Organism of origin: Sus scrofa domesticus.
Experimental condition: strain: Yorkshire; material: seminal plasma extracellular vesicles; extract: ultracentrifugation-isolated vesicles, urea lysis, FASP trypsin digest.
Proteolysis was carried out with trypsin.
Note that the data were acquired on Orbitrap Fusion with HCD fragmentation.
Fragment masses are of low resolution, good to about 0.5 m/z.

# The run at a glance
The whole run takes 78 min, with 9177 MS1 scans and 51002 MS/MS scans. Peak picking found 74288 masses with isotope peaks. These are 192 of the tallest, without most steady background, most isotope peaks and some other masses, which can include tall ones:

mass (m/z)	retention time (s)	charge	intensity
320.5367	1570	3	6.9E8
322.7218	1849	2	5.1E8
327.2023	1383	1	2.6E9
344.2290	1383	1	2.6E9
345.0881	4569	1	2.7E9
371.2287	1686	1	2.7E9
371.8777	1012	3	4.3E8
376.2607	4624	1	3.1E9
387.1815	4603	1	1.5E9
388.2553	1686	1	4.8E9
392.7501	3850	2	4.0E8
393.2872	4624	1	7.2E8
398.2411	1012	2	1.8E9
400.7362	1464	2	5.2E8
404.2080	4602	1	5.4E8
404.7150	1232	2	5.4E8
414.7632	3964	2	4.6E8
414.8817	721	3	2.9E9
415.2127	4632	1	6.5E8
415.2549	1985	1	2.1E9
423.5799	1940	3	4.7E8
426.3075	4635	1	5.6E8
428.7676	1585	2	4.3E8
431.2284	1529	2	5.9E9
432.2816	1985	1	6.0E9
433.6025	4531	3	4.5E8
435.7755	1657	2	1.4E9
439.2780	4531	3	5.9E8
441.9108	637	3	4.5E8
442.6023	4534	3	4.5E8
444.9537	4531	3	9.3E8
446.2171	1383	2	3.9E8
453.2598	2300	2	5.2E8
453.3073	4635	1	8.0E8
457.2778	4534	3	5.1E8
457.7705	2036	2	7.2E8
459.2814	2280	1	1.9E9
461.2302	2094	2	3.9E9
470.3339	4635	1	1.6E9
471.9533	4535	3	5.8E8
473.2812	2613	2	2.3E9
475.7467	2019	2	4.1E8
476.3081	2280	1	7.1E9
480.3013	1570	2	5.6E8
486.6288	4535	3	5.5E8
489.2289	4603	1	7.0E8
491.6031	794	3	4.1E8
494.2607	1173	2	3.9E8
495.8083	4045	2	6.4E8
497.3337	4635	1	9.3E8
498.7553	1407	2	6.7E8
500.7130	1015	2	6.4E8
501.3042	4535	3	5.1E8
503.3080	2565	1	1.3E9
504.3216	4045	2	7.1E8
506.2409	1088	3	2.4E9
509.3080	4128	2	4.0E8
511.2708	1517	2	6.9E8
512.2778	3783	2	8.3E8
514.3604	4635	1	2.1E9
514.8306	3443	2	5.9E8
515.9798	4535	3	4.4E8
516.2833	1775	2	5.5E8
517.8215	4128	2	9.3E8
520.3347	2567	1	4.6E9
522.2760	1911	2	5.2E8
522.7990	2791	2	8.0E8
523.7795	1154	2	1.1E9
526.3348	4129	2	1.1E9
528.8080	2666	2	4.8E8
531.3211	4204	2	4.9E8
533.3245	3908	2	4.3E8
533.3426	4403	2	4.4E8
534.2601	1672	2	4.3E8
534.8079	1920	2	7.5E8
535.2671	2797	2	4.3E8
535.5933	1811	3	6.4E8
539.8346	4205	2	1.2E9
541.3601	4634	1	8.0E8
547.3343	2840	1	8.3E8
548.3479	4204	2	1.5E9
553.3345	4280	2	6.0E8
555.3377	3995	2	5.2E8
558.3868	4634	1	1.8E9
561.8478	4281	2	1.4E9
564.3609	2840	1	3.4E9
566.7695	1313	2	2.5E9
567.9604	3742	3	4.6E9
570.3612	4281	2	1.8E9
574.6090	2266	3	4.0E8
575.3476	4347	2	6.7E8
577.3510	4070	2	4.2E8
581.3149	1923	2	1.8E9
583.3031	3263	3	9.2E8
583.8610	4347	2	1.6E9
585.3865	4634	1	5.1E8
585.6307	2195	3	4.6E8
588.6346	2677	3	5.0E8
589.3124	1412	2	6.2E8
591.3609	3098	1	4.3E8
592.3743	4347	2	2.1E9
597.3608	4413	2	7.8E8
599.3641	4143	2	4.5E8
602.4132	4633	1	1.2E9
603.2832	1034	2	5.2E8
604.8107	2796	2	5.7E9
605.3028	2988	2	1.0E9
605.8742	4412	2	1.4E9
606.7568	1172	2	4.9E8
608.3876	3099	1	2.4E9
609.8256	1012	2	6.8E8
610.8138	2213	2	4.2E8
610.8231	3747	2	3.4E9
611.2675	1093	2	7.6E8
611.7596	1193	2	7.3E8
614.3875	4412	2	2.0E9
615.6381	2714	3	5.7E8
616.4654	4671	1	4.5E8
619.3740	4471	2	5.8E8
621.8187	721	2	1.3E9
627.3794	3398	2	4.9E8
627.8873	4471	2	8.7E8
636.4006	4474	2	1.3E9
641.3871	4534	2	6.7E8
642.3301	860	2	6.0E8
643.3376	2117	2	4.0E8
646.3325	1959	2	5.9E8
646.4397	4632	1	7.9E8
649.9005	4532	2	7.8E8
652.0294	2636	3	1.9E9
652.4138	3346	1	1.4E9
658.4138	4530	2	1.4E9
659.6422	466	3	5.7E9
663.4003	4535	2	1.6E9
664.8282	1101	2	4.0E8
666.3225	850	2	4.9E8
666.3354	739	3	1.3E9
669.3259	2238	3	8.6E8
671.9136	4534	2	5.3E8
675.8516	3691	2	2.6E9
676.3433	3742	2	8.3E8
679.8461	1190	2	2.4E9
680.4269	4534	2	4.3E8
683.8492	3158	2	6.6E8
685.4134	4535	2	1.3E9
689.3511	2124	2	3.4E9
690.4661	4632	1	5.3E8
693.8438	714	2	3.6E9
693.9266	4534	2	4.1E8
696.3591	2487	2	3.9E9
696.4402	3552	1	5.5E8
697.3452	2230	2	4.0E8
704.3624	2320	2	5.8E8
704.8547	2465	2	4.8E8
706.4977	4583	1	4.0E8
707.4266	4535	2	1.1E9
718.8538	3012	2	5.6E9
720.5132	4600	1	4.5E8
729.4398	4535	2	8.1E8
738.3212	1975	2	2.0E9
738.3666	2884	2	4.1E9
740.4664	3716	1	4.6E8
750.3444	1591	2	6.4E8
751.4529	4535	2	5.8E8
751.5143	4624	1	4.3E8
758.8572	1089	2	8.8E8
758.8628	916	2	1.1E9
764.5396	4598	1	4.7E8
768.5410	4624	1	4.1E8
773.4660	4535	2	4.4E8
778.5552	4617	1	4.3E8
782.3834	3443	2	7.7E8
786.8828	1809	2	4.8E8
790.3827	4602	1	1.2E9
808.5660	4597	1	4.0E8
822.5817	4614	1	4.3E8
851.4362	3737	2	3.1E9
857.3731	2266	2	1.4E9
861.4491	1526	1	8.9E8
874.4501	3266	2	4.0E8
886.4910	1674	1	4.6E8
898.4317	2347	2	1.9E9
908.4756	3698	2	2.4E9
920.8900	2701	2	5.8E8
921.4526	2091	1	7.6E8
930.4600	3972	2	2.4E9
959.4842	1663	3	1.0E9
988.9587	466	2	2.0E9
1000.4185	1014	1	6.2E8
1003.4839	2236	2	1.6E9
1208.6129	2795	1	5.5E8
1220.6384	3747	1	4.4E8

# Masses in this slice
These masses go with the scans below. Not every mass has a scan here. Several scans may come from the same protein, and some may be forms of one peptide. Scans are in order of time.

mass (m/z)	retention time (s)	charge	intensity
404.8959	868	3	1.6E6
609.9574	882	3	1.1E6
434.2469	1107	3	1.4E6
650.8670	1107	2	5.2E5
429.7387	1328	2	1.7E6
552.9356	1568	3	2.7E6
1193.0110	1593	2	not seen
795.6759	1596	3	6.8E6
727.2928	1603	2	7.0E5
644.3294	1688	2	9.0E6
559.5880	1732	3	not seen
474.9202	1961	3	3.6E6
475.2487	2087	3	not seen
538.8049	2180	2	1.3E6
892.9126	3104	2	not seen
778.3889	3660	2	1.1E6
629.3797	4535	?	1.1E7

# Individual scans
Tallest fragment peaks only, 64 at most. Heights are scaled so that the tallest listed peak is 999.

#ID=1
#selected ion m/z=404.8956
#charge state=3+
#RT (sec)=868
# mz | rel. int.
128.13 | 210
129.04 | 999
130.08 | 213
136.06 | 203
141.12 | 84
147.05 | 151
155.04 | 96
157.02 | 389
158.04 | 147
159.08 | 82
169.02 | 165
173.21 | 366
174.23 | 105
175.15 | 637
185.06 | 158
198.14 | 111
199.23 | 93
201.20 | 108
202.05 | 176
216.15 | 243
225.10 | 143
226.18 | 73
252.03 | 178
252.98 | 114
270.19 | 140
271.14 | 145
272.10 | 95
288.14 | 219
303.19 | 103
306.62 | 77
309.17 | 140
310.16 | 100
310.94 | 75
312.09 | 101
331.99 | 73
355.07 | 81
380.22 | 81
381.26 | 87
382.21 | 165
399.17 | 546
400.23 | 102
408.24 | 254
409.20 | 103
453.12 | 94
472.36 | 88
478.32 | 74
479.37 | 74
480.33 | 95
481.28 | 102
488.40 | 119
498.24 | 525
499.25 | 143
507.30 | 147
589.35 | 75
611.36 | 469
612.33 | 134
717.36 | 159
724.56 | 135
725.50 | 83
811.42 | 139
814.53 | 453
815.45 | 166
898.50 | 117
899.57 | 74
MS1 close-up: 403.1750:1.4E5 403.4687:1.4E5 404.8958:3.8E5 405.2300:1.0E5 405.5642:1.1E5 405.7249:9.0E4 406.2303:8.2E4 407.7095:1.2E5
What it could be: {"VTNSSIIVSHR": 0.98}
Source protein: F-box protein 6 (FBXO6, A0A8D1R6M5)
What each peak is:
m/z 157.02: y_1-H2O or y_2^2
m/z 173.21: a_2
m/z 175.15: y_1
m/z 201.20: b_2
m/z 306.62: y_5^2
m/z 312.09: y_2
m/z 382.21: y_3-NH3
m/z 399.17: y_3
m/z 400.23: y_3 M+1
m/z 481.28: y_4-NH3
m/z 498.24: y_4
m/z 499.25: y_4 M+1
m/z 611.36: y_5
m/z 612.33: y_5 M+1
m/z 724.56: y_6
m/z 725.50: y_6 M+1
m/z 811.42: y_7
m/z 814.53: b_8
m/z 815.45: b_8 M+1
m/z 898.50: y_8
m/z 899.57: y_8 M+1

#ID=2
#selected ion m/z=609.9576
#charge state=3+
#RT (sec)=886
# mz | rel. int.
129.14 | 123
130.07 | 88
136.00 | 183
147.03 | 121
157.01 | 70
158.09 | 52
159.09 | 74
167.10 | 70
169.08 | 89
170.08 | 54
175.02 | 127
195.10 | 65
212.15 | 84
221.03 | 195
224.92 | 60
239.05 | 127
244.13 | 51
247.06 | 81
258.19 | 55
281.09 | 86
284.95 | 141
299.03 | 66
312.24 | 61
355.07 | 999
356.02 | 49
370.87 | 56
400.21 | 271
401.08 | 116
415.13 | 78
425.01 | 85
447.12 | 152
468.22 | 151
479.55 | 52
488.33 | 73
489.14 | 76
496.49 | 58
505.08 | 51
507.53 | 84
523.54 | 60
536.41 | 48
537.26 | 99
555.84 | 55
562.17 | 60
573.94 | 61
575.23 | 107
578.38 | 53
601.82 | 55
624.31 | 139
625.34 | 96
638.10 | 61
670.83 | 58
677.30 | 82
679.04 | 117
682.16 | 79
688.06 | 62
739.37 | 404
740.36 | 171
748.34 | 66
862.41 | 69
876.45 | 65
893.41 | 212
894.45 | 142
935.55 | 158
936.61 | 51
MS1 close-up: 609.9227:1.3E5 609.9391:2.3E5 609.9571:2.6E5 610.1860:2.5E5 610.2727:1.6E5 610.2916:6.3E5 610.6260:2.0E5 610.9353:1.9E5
What it could be: {"WATHGEPNPVN[Deamidated]SHPQR": 0.98}
Source protein: Glutamine--fructose-6-phosphate aminotransferase [isomerizing] 1 (GFPT1, A0A8D0SAU1)
What each peak is:
m/z 175.02: y_1
m/z 258.19: b_2
m/z 400.21: y_3
m/z 447.12: b_8^2
m/z 468.22: y_8^2 or a_4
m/z 537.26: y_4
m/z 573.94: y_10^2
m/z 624.31: y_5
m/z 682.16: b_6
m/z 739.37: y_6
m/z 740.36: y_6 M+1
m/z 893.41: b_8
m/z 894.45: b_8 M+1
m/z 935.55: y_8
m/z 936.61: y_8 M+1

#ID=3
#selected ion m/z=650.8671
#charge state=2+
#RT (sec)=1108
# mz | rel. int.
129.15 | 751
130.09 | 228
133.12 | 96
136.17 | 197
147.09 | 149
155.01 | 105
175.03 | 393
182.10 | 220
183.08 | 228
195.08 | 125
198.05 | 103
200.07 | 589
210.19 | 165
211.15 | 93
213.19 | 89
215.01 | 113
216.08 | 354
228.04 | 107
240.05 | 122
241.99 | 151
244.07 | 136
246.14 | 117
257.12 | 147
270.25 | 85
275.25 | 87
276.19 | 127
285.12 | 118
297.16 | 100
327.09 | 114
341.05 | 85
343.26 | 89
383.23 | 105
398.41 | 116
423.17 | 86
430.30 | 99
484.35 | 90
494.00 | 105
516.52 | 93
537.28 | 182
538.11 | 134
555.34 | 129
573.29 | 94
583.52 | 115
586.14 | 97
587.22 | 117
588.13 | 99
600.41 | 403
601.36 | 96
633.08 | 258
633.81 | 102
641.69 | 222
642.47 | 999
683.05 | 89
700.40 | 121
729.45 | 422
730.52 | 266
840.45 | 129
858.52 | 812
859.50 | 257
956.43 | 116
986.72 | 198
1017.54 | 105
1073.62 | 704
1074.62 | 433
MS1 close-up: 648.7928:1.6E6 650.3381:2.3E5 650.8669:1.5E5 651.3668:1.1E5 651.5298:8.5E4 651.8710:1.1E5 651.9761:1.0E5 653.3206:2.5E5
What it could be: {"QVSKEEGLALAR": 0.99}
Source protein: small monomeric GTPase (RIT1, F1RLM7)
What each peak is:
m/z 175.03: y_1
m/z 200.07: a_2
m/z 210.19: b_2-H2O
m/z 246.14: y_2
m/z 297.16: b_3-H2O
m/z 430.30: y_4
m/z 494.00: y_9^2
m/z 537.28: y_10^2
m/z 555.34: b_5-NH3
m/z 600.41: y_6
m/z 601.36: y_6 M+1
m/z 729.45: y_7
m/z 840.45: y_8-H2O
m/z 858.52: y_8
m/z 859.50: y_8 M+1
m/z 986.72: y_9
m/z 1073.62: y_10
m/z 1074.62: y_10 M+1

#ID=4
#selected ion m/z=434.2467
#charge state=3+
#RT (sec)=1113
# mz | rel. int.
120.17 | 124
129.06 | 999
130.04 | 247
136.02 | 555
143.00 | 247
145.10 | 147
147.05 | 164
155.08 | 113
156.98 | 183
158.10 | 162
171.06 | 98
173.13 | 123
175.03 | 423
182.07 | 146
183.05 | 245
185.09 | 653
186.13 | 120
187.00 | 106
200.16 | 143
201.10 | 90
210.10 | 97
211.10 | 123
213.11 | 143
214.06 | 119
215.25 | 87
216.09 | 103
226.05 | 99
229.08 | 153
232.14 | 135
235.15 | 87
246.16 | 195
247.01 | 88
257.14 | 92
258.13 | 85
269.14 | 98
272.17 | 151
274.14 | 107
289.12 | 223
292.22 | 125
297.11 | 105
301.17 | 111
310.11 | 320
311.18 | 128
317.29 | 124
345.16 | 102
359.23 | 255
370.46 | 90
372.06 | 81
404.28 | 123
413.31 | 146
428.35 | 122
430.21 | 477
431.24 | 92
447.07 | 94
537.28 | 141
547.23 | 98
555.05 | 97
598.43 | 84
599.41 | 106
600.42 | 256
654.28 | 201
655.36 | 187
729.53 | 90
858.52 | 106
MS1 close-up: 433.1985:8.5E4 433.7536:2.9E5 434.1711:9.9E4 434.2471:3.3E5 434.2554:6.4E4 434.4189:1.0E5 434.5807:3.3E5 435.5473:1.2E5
The same neutral mass as scan 3, at another charge and at about the same time. Recurring here: that scan's y_1, y_2, y_4, y_6, y_7, y_8 and y_10^2.
What it could be: {"QVSKEEGLALAR": 0.99}
Source protein: small monomeric GTPase (RIT1, F1RLM7)
What each peak is:
m/z 175.03: y_1
m/z 200.16: a_2
m/z 210.10: b_2-H2O
m/z 211.10: b_2-NH3
m/z 246.16: y_2
m/z 297.11: b_3-H2O
m/z 359.23: y_3
m/z 430.21: y_4
m/z 431.24: y_4 M+1
m/z 537.28: y_10^2
m/z 600.42: y_6
m/z 729.53: y_7
m/z 858.52: y_8

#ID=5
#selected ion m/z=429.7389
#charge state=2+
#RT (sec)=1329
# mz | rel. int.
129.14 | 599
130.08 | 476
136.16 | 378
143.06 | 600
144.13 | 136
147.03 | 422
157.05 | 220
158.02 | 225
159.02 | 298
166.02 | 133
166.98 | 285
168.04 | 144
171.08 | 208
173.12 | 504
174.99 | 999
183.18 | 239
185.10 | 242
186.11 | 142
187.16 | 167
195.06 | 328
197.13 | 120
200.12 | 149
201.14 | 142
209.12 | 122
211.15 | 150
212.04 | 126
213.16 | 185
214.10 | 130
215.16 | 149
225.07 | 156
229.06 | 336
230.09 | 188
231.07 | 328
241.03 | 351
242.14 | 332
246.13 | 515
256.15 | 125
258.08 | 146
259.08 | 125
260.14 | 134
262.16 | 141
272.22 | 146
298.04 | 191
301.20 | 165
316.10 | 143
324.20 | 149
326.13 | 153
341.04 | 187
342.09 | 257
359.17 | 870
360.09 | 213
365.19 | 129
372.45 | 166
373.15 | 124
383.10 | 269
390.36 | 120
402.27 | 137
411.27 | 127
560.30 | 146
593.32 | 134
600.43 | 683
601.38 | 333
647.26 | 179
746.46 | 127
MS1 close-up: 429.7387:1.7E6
Against scan 4, this peptide measures about 442.26 Da lighter. Recurring here: that scan's y_1, y_2, y_3 and y_6.
What it could be: {"EEGLALAR": 0.99}
Source protein: small monomeric GTPase (RIT1, F1RLM7)
What each peak is:
m/z 157.05: y_1-H2O
m/z 158.02: y_1-NH3
m/z 174.99: y_1
m/z 231.07: a_2
m/z 241.03: b_2-H2O
m/z 246.13: y_2
m/z 298.04: b_3-H2O
m/z 316.10: b_3
m/z 359.17: y_3
m/z 360.09: y_3 M+1
m/z 600.43: y_6
m/z 601.38: y_6 M+1

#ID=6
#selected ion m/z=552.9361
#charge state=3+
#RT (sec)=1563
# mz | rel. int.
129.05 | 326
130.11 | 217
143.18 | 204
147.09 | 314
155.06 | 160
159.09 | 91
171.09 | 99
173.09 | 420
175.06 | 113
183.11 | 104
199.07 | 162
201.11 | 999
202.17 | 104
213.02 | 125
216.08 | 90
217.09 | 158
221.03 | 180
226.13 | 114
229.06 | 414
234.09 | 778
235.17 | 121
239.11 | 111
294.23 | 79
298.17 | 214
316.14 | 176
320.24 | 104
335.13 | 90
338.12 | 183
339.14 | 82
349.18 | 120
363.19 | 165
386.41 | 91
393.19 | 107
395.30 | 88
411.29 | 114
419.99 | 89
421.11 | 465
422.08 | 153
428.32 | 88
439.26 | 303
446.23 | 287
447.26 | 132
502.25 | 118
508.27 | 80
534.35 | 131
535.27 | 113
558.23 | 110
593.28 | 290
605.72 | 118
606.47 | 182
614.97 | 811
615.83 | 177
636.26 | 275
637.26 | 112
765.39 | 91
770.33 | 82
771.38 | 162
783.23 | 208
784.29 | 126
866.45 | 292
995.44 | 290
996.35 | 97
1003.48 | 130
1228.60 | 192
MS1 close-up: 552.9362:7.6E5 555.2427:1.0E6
What it could be: {"VESLPGAHGTDFPDSK": 0.99}
Source protein: F-box protein 6 (FBXO6, A0A8D1R6M5)
What each peak is:
m/z 129.05: y_1-H2O
m/z 147.09: y_1
m/z 175.06: y_3^2
m/z 201.11: a_2
m/z 216.08: y_2-H2O
m/z 217.09: y_2-NH3
m/z 229.06: b_2
m/z 234.09: y_2
m/z 298.17: b_3-H2O
m/z 316.14: b_3
m/z 349.18: y_3
m/z 411.29: b_4-H2O
m/z 446.23: y_4
m/z 502.25: y_9^2
m/z 508.27: b_5-H2O
m/z 593.28: y_5
m/z 606.47: b_12^2
m/z 614.97: y_12^2
m/z 636.26: b_7-H2O
m/z 637.26: b_7-H2O M+1
m/z 866.45: y_8
m/z 1003.48: y_9
m/z 1228.60: y_12

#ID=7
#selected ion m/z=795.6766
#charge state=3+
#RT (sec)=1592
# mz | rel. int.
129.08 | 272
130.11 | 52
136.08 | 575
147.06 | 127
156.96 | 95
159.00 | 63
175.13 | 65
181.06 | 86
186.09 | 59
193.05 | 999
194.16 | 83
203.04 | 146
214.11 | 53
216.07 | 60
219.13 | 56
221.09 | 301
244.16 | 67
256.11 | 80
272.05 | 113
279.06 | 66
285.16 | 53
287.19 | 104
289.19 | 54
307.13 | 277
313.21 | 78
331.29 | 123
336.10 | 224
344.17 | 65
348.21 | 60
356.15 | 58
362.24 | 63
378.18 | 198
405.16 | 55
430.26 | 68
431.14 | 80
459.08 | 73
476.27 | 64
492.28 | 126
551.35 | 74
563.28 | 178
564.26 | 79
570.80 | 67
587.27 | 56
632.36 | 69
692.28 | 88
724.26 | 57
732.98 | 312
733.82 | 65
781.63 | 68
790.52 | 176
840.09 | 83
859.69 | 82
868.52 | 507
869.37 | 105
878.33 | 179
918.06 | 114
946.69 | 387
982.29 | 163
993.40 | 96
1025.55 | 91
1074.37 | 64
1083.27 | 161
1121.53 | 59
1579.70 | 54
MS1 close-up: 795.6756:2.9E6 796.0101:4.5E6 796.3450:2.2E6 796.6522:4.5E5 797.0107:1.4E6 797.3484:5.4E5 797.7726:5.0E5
What it could be: {"GYDSAGVGVDGGNDKDWEANAC[Carbamidomethyl]K": 0.99}
Source protein: Glutamine--fructose-6-phosphate aminotransferase [isomerizing] 1 (GFPT1, A0A8D0SAU1)
What each peak is:
m/z 129.08: y_1-H2O
m/z 136.08: imm. Y
m/z 147.06: y_1
m/z 159.00: imm. W
m/z 193.05: a_2
m/z 203.04: b_2-H2O
m/z 221.09: b_2
m/z 289.19: y_2-H2O
m/z 307.13: y_2
m/z 336.10: b_3
m/z 378.18: y_3
m/z 405.16: b_4-H2O
m/z 476.27: b_5-H2O
m/z 492.28: y_4
m/z 551.35: b_6
m/z 563.28: y_5
m/z 564.26: y_5 M+1
m/z 632.36: b_7-H2O
m/z 692.28: y_6
m/z 732.98: y_13^2
m/z 790.52: y_14^2
m/z 840.09: y_15^2
m/z 868.52: y_16^2
m/z 878.33: y_7
m/z 918.06: y_17^2
m/z 946.69: y_18^2
m/z 982.29: y_19^2
m/z 993.40: y_8
m/z 1025.55: y_20^2
m/z 1083.27: y_21^2
m/z 1121.53: y_9
m/z 1579.70: y_14

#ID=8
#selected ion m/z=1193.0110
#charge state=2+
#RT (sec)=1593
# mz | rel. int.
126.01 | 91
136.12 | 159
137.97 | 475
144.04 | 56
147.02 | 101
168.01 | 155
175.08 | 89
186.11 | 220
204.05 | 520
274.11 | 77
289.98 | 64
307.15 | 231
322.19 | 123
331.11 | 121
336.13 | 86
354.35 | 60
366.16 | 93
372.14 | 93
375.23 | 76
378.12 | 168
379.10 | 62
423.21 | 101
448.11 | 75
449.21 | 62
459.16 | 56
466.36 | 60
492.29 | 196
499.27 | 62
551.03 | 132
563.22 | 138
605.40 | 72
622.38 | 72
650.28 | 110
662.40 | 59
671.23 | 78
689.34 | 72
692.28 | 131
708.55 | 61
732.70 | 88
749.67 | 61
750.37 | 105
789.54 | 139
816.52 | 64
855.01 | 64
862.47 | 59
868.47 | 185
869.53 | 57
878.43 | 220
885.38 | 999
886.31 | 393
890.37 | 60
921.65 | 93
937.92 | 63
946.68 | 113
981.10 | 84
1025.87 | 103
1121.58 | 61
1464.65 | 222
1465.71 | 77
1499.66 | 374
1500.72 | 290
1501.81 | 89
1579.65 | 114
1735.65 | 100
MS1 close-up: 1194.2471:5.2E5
Same neutral mass as scan 7, in a different charge state and at about the same time. The peaks in common include that scan's y_5, y_6, y_7, y_9, y_13^2, y_14, y_16^2 and y_18^2.
What it could be: {"GYDSAGVGVDGGNDKDWEANAC[Carbamidomethyl]K": 0.99}
Source protein: Glutamine--fructose-6-phosphate aminotransferase [isomerizing] 1 (GFPT1, A0A8D0SAU1)
What each peak is:
m/z 136.12: imm. Y
m/z 147.02: y_1
m/z 289.98: y_2-NH3
m/z 307.15: y_2
m/z 336.13: b_3
m/z 378.12: y_3
m/z 379.10: y_3 M+1
m/z 423.21: b_4
m/z 492.29: y_4
m/z 563.22: y_5
m/z 622.38: a_7
m/z 650.28: b_7
m/z 689.34: b_8-H2O
m/z 692.28: y_6
m/z 732.70: y_13^2
m/z 868.47: y_16^2
m/z 878.43: y_7
m/z 946.68: y_18^2
m/z 1121.58: y_9
m/z 1464.65: y_13
m/z 1465.71: y_13 M+1
m/z 1579.65: y_14
m/z 1735.65: y_16

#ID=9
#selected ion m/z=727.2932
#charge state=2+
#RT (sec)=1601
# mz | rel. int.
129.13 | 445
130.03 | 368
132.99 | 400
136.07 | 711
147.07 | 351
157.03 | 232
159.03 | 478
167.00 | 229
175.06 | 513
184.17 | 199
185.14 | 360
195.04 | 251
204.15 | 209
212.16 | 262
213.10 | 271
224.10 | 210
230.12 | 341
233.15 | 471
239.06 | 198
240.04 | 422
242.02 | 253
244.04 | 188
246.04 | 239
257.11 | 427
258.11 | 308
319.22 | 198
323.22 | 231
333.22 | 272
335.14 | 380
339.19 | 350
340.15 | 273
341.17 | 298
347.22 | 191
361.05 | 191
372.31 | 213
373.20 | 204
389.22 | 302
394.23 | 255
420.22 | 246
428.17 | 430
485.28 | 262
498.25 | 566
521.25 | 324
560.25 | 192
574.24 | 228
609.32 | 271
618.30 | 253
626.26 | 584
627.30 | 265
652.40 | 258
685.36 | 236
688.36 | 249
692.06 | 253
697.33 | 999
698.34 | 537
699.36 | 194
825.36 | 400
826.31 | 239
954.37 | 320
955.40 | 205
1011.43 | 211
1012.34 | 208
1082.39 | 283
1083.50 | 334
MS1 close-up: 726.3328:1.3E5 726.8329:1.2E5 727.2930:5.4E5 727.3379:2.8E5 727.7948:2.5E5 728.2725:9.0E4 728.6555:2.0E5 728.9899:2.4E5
What it could be: {"NPC[Carbamidomethyl]AEDDMTSWK": 0.90}
Source protein: F-box protein 6 (FBXO6, A0A8D1R6M5)
What each peak is:
m/z 129.13: y_1-H2O
m/z 147.07: y_1
m/z 159.03: imm. W
m/z 184.17: a_2
m/z 195.04: b_2-NH3
m/z 212.16: b_2
m/z 333.22: y_2
m/z 372.31: b_3
m/z 420.22: y_3
m/z 521.25: y_4
m/z 652.40: y_5
m/z 1011.43: y_8
m/z 1082.39: y_9

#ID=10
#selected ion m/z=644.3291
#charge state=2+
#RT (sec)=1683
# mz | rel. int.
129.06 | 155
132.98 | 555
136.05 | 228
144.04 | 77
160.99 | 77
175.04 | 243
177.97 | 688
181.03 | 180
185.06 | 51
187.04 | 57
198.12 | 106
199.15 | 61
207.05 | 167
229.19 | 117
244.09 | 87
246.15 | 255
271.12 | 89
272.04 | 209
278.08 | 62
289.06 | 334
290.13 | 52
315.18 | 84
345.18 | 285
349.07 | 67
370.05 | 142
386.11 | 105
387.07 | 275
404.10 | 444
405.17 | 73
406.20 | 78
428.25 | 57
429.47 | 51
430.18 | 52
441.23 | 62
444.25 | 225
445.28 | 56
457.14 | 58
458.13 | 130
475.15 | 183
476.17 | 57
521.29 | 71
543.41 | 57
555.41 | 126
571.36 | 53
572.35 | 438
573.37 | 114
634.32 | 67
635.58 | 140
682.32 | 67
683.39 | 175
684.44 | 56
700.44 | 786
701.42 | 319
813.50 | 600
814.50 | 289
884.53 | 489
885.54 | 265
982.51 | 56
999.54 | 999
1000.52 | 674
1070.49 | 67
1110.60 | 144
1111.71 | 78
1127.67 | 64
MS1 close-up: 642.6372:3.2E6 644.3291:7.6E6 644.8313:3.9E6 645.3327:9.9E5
What it could be: {"C[Carbamidomethyl]QN[Deamidated]ALQQVVAR": 0.99}
Source protein: Glutamine--fructose-6-phosphate aminotransferase [isomerizing] 1 (GFPT1, A0A8D0SAU1)
What each peak is:
m/z 132.98: a_1
m/z 175.04: y_1
m/z 229.19: y_2-NH3
m/z 246.15: y_2
m/z 271.12: b_2-H2O
m/z 272.04: b_2-NH3
m/z 289.06: b_2
m/z 345.18: y_3
m/z 386.11: b_3-H2O
m/z 387.07: b_3-NH3
m/z 404.10: b_3
m/z 405.17: b_3 M+1
m/z 444.25: y_4
m/z 445.28: y_4 M+1
m/z 457.14: b_4-H2O
m/z 458.13: b_4-NH3
m/z 475.15: b_4
m/z 476.17: b_4 M+1
m/z 572.35: y_5
m/z 573.37: y_5 M+1
m/z 635.58: parent-H2O^2
m/z 682.32: y_6-H2O
m/z 683.39: y_6-NH3
m/z 684.44: y_6-NH3 M+1
m/z 700.44: y_6
m/z 701.42: y_6 M+1
m/z 813.50: y_7
m/z 814.50: y_7 M+1
m/z 884.53: y_8
m/z 885.54: y_8 M+1
m/z 982.51: y_9-NH3
m/z 999.54: y_9
m/z 1000.52: y_9 M+1
m/z 1110.60: y_10-NH3
m/z 1111.71: y_10-NH3 M+1
m/z 1127.67: y_10

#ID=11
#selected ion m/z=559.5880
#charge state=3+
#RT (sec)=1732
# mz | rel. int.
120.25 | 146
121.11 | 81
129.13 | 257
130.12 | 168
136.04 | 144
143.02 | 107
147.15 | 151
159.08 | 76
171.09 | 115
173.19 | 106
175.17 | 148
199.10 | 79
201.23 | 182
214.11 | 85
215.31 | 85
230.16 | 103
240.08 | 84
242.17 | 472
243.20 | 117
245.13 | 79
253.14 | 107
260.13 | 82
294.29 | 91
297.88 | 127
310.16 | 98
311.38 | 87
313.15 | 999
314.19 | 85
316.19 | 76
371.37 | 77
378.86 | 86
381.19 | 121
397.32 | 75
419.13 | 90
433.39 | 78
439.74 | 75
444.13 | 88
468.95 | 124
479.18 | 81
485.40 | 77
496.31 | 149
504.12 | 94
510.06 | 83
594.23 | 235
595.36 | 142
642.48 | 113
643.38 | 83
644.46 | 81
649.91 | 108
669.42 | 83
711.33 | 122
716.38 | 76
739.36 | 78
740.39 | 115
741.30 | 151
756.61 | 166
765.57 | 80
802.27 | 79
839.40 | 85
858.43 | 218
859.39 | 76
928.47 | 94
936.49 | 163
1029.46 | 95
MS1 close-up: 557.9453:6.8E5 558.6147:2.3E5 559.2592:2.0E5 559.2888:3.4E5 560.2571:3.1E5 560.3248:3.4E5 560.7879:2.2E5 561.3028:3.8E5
What it could be: {"FPEDHDPTIEDAYK": 0.99}
Source protein: small monomeric GTPase (RIT1, F1RLM7)
What each peak is:
m/z 129.13: y_1-H2O
m/z 136.04: imm. Y
m/z 147.15: y_1
m/z 245.13: b_2
m/z 310.16: y_2
m/z 313.15: y_5^2
m/z 371.37: b_6^2
m/z 381.19: y_3
m/z 468.95: y_8^2
m/z 496.31: y_4
m/z 741.30: b_6
m/z 765.57: y_13^2
m/z 839.40: y_7
m/z 936.49: y_8

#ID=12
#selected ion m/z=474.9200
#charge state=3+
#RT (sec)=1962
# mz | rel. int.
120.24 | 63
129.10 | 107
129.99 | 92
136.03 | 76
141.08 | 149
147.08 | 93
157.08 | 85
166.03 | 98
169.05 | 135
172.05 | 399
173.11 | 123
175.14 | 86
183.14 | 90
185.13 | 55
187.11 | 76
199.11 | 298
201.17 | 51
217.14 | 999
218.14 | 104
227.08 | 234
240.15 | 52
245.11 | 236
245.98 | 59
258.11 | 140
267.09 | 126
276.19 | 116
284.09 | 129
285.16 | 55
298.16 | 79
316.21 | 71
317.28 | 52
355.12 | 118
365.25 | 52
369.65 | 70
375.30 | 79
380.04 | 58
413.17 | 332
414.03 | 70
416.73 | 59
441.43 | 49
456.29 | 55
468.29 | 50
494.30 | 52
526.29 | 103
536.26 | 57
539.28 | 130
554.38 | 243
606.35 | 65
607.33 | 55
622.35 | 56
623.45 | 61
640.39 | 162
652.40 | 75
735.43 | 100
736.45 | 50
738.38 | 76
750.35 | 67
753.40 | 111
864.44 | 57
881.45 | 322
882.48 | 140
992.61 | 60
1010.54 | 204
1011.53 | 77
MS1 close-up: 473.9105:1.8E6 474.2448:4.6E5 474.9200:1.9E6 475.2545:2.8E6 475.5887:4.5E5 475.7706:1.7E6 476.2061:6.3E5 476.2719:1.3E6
What it could be: {"MLAPEGALNIHEK": 0.99}
Source protein: Phosphatidylinositol transfer protein alpha isoform (PITPNA, A0A0B8RTD1)
What each peak is:
m/z 129.10: y_1-H2O
m/z 147.08: y_1
m/z 217.14: a_2
m/z 227.08: b_2-H2O
m/z 245.11: b_2
m/z 258.11: y_2-H2O
m/z 276.19: y_2
m/z 298.16: b_3-H2O
m/z 316.21: b_3
m/z 413.17: y_3 or b_4
m/z 441.43: y_8^2
m/z 526.29: y_4
m/z 554.38: y_10^2
m/z 622.35: y_5-H2O
m/z 640.39: y_5
m/z 735.43: y_6-H2O
m/z 736.45: y_6-H2O M+1
m/z 753.40: y_6
m/z 864.44: y_8-NH3
m/z 881.45: y_8
m/z 882.48: y_8 M+1
m/z 1010.54: y_9 or b_10

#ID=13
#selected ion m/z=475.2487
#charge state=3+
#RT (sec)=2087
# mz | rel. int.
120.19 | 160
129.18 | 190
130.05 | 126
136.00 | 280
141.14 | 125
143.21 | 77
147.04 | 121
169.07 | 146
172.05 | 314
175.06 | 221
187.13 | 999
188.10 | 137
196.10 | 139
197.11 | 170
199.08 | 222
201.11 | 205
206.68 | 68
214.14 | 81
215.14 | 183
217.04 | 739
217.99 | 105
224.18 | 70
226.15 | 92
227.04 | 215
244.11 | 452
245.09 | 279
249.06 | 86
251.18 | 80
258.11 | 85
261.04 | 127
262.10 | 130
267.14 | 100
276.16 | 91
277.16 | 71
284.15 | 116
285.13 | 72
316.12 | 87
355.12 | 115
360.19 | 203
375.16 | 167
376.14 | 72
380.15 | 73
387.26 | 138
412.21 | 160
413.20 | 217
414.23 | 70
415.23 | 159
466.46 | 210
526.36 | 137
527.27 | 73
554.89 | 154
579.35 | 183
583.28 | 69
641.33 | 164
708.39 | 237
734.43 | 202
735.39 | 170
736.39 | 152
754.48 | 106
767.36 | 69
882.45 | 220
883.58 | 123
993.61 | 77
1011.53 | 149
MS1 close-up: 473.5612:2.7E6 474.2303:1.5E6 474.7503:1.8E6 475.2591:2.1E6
Compared with scan 12, the neutral mass is about 0.99 Da heavier. Recurring here: scan 12's b_3, y_1, y_2 and y_4.
What it could be: {"MLAPEGALN[Deamidated]IHEK": 0.95}
Source protein: Phosphatidylinositol transfer protein alpha isoform (PITPNA, A0A0B8RTD1)
What each peak is:
m/z 147.04: y_1
m/z 217.04: a_2
m/z 258.11: y_2-H2O
m/z 276.16: y_2
m/z 316.12: b_3
m/z 413.20: y_3 or b_4
m/z 526.36: y_4
m/z 554.89: y_10^2
m/z 641.33: y_5
m/z 754.48: y_6
m/z 882.45: y_8
m/z 883.58: y_8 M+1
m/z 1011.53: y_9 or b_10

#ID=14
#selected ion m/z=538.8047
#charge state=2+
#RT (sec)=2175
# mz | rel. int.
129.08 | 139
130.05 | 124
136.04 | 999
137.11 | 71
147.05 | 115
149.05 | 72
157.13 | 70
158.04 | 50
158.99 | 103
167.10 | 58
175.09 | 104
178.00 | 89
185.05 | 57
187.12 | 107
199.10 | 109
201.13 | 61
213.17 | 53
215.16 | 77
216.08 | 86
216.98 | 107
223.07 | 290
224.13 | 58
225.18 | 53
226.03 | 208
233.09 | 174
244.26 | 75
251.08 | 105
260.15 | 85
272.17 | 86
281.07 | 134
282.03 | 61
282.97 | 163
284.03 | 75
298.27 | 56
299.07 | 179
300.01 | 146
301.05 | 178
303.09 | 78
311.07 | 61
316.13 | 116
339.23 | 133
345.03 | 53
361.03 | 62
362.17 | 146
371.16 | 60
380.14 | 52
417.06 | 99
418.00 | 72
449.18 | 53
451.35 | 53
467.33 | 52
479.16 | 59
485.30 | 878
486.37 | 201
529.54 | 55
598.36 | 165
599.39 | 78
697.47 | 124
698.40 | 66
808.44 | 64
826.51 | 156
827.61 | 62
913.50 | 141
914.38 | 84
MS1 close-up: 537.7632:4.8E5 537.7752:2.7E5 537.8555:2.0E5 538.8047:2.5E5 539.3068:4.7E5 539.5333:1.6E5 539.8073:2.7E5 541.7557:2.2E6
What it could be: {"YSEVLPQIK": 0.99}
Source protein: Transporter (SLC6A20, A0A4X1TCT1)
What each peak is:
m/z 129.08: y_1-H2O
m/z 147.05: y_1
m/z 223.07: a_2
m/z 233.09: b_2-H2O
m/z 251.08: b_2
m/z 260.15: y_2
m/z 362.17: b_3-H2O
m/z 371.16: y_3-NH3
m/z 380.14: b_3
m/z 467.33: y_4-H2O
m/z 479.16: b_4
m/z 485.30: y_4
m/z 486.37: y_4 M+1
m/z 598.36: y_5
m/z 599.39: y_5 M+1
m/z 697.47: y_6
m/z 698.40: y_6 M+1
m/z 808.44: y_7-H2O
m/z 826.51: y_7
m/z 827.61: y_7 M+1
m/z 913.50: y_8
m/z 914.38: y_8 M+1

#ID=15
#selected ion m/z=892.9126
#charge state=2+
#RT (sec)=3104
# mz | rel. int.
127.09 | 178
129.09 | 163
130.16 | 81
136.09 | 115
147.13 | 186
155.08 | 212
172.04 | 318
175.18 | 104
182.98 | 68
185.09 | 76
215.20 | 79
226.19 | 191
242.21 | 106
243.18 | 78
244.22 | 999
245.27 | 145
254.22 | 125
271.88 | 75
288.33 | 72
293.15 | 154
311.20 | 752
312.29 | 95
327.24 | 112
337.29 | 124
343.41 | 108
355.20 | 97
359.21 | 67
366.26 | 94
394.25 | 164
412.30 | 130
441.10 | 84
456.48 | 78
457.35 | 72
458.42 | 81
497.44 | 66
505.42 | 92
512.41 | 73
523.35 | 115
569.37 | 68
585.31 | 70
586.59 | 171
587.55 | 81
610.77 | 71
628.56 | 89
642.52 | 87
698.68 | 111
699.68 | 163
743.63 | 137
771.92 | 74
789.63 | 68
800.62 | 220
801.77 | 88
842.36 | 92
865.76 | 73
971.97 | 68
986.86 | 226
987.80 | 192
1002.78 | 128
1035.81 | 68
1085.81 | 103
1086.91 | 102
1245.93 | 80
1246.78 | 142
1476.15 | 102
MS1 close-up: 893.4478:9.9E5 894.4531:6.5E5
What it could be: none found

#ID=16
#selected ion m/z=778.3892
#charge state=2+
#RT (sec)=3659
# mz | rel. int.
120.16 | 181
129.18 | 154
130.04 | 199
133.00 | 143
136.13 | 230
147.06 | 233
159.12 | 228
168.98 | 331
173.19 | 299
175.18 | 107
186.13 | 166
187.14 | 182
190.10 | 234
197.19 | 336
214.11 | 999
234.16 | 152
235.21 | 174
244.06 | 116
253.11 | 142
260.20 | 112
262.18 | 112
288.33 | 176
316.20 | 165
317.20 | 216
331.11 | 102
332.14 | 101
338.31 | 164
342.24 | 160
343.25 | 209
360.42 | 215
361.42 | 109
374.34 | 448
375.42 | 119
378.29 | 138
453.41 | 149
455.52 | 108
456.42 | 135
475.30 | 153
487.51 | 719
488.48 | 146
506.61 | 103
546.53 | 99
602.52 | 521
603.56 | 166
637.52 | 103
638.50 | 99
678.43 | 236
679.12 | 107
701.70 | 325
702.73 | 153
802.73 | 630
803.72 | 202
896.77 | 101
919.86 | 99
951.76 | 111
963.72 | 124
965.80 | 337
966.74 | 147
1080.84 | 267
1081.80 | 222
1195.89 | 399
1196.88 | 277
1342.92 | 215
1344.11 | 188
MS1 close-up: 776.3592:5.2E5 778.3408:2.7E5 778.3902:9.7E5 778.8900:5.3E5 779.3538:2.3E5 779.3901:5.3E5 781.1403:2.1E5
What it could be: {"VNFDDYTVN[Deamidated]LGGLK": 0.98}
Source protein: Glutamine--fructose-6-phosphate aminotransferase [isomerizing] 1 (GFPT1, A0A8D0SAU1)
What each peak is:
m/z 120.16: imm. F
m/z 136.13: imm. Y
m/z 186.13: a_2
m/z 197.19: b_2-NH3
m/z 214.11: b_2
m/z 260.20: y_2
m/z 317.20: y_3
m/z 343.25: b_3-H2O
m/z 374.34: y_4
m/z 375.42: y_4 M+1
m/z 487.51: y_5
m/z 488.48: y_5 M+1
m/z 602.52: y_6
m/z 603.56: y_6 M+1
m/z 701.70: y_7
m/z 702.73: y_7 M+1
m/z 802.73: y_8
m/z 803.72: y_8 M+1
m/z 965.80: y_9
m/z 966.74: y_9 M+1
m/z 1080.84: y_10
m/z 1081.80: y_10 M+1
m/z 1195.89: y_11
m/z 1196.88: y_11 M+1
m/z 1342.92: y_12
m/z 1344.11: y_12 M+1

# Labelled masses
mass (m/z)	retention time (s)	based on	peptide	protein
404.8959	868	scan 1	VTNSSIIVSHR	FBXO6
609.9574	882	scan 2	WATHGEPNPVN[Deamidated]SHPQR	GFPT1
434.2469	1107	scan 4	QVSKEEGLALAR	RIT1
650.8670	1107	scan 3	QVSKEEGLALAR	RIT1
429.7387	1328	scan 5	EEGLALAR	RIT1
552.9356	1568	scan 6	VESLPGAHGTDFPDSK	FBXO6
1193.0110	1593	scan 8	GYDSAGVGVDGGNDKDWEANAC[Carbamidomethyl]K	GFPT1
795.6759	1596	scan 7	GYDSAGVGVDGGNDKDWEANAC[Carbamidomethyl]K	GFPT1
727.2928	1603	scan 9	NPC[Carbamidomethyl]AEDDMTSWK	FBXO6
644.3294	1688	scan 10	C[Carbamidomethyl]QN[Deamidated]ALQQVVAR	GFPT1
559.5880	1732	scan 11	FPEDHDPTIEDAYK	RIT1
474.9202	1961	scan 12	MLAPEGALNIHEK	PITPNA
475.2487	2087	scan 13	MLAPEGALN[Deamidated]IHEK	PITPNA
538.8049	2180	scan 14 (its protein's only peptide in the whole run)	YSEVLPQIK	SLC6A20 (rests on one peptide)
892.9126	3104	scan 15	unassigned	-
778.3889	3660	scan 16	VNFDDYTVN[Deamidated]LGGLK	GFPT1
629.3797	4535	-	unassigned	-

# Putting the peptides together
- Scans 1, 6 and 9: 3 peptides of F-box protein 6 (FBXO6, A0A8D1R6M5). These scans cover residues 347-358, 369-384 and 506-516 of its 528 residues.
- Scans 2, 7, 8, 10 and 16: 4 peptides of Glutamine--fructose-6-phosphate aminotransferase [isomerizing] 1 (GFPT1, A0A8D0SAU1). These scans cover residues 34-56, 96-111, 362-375 and 620-630 of its 704 residues.
- Scans 3, 4, 5 and 11: 3 peptides of small monomeric GTPase (RIT1, F1RLM7). These scans cover residues 79-92 and 177-188 of its 253 residues.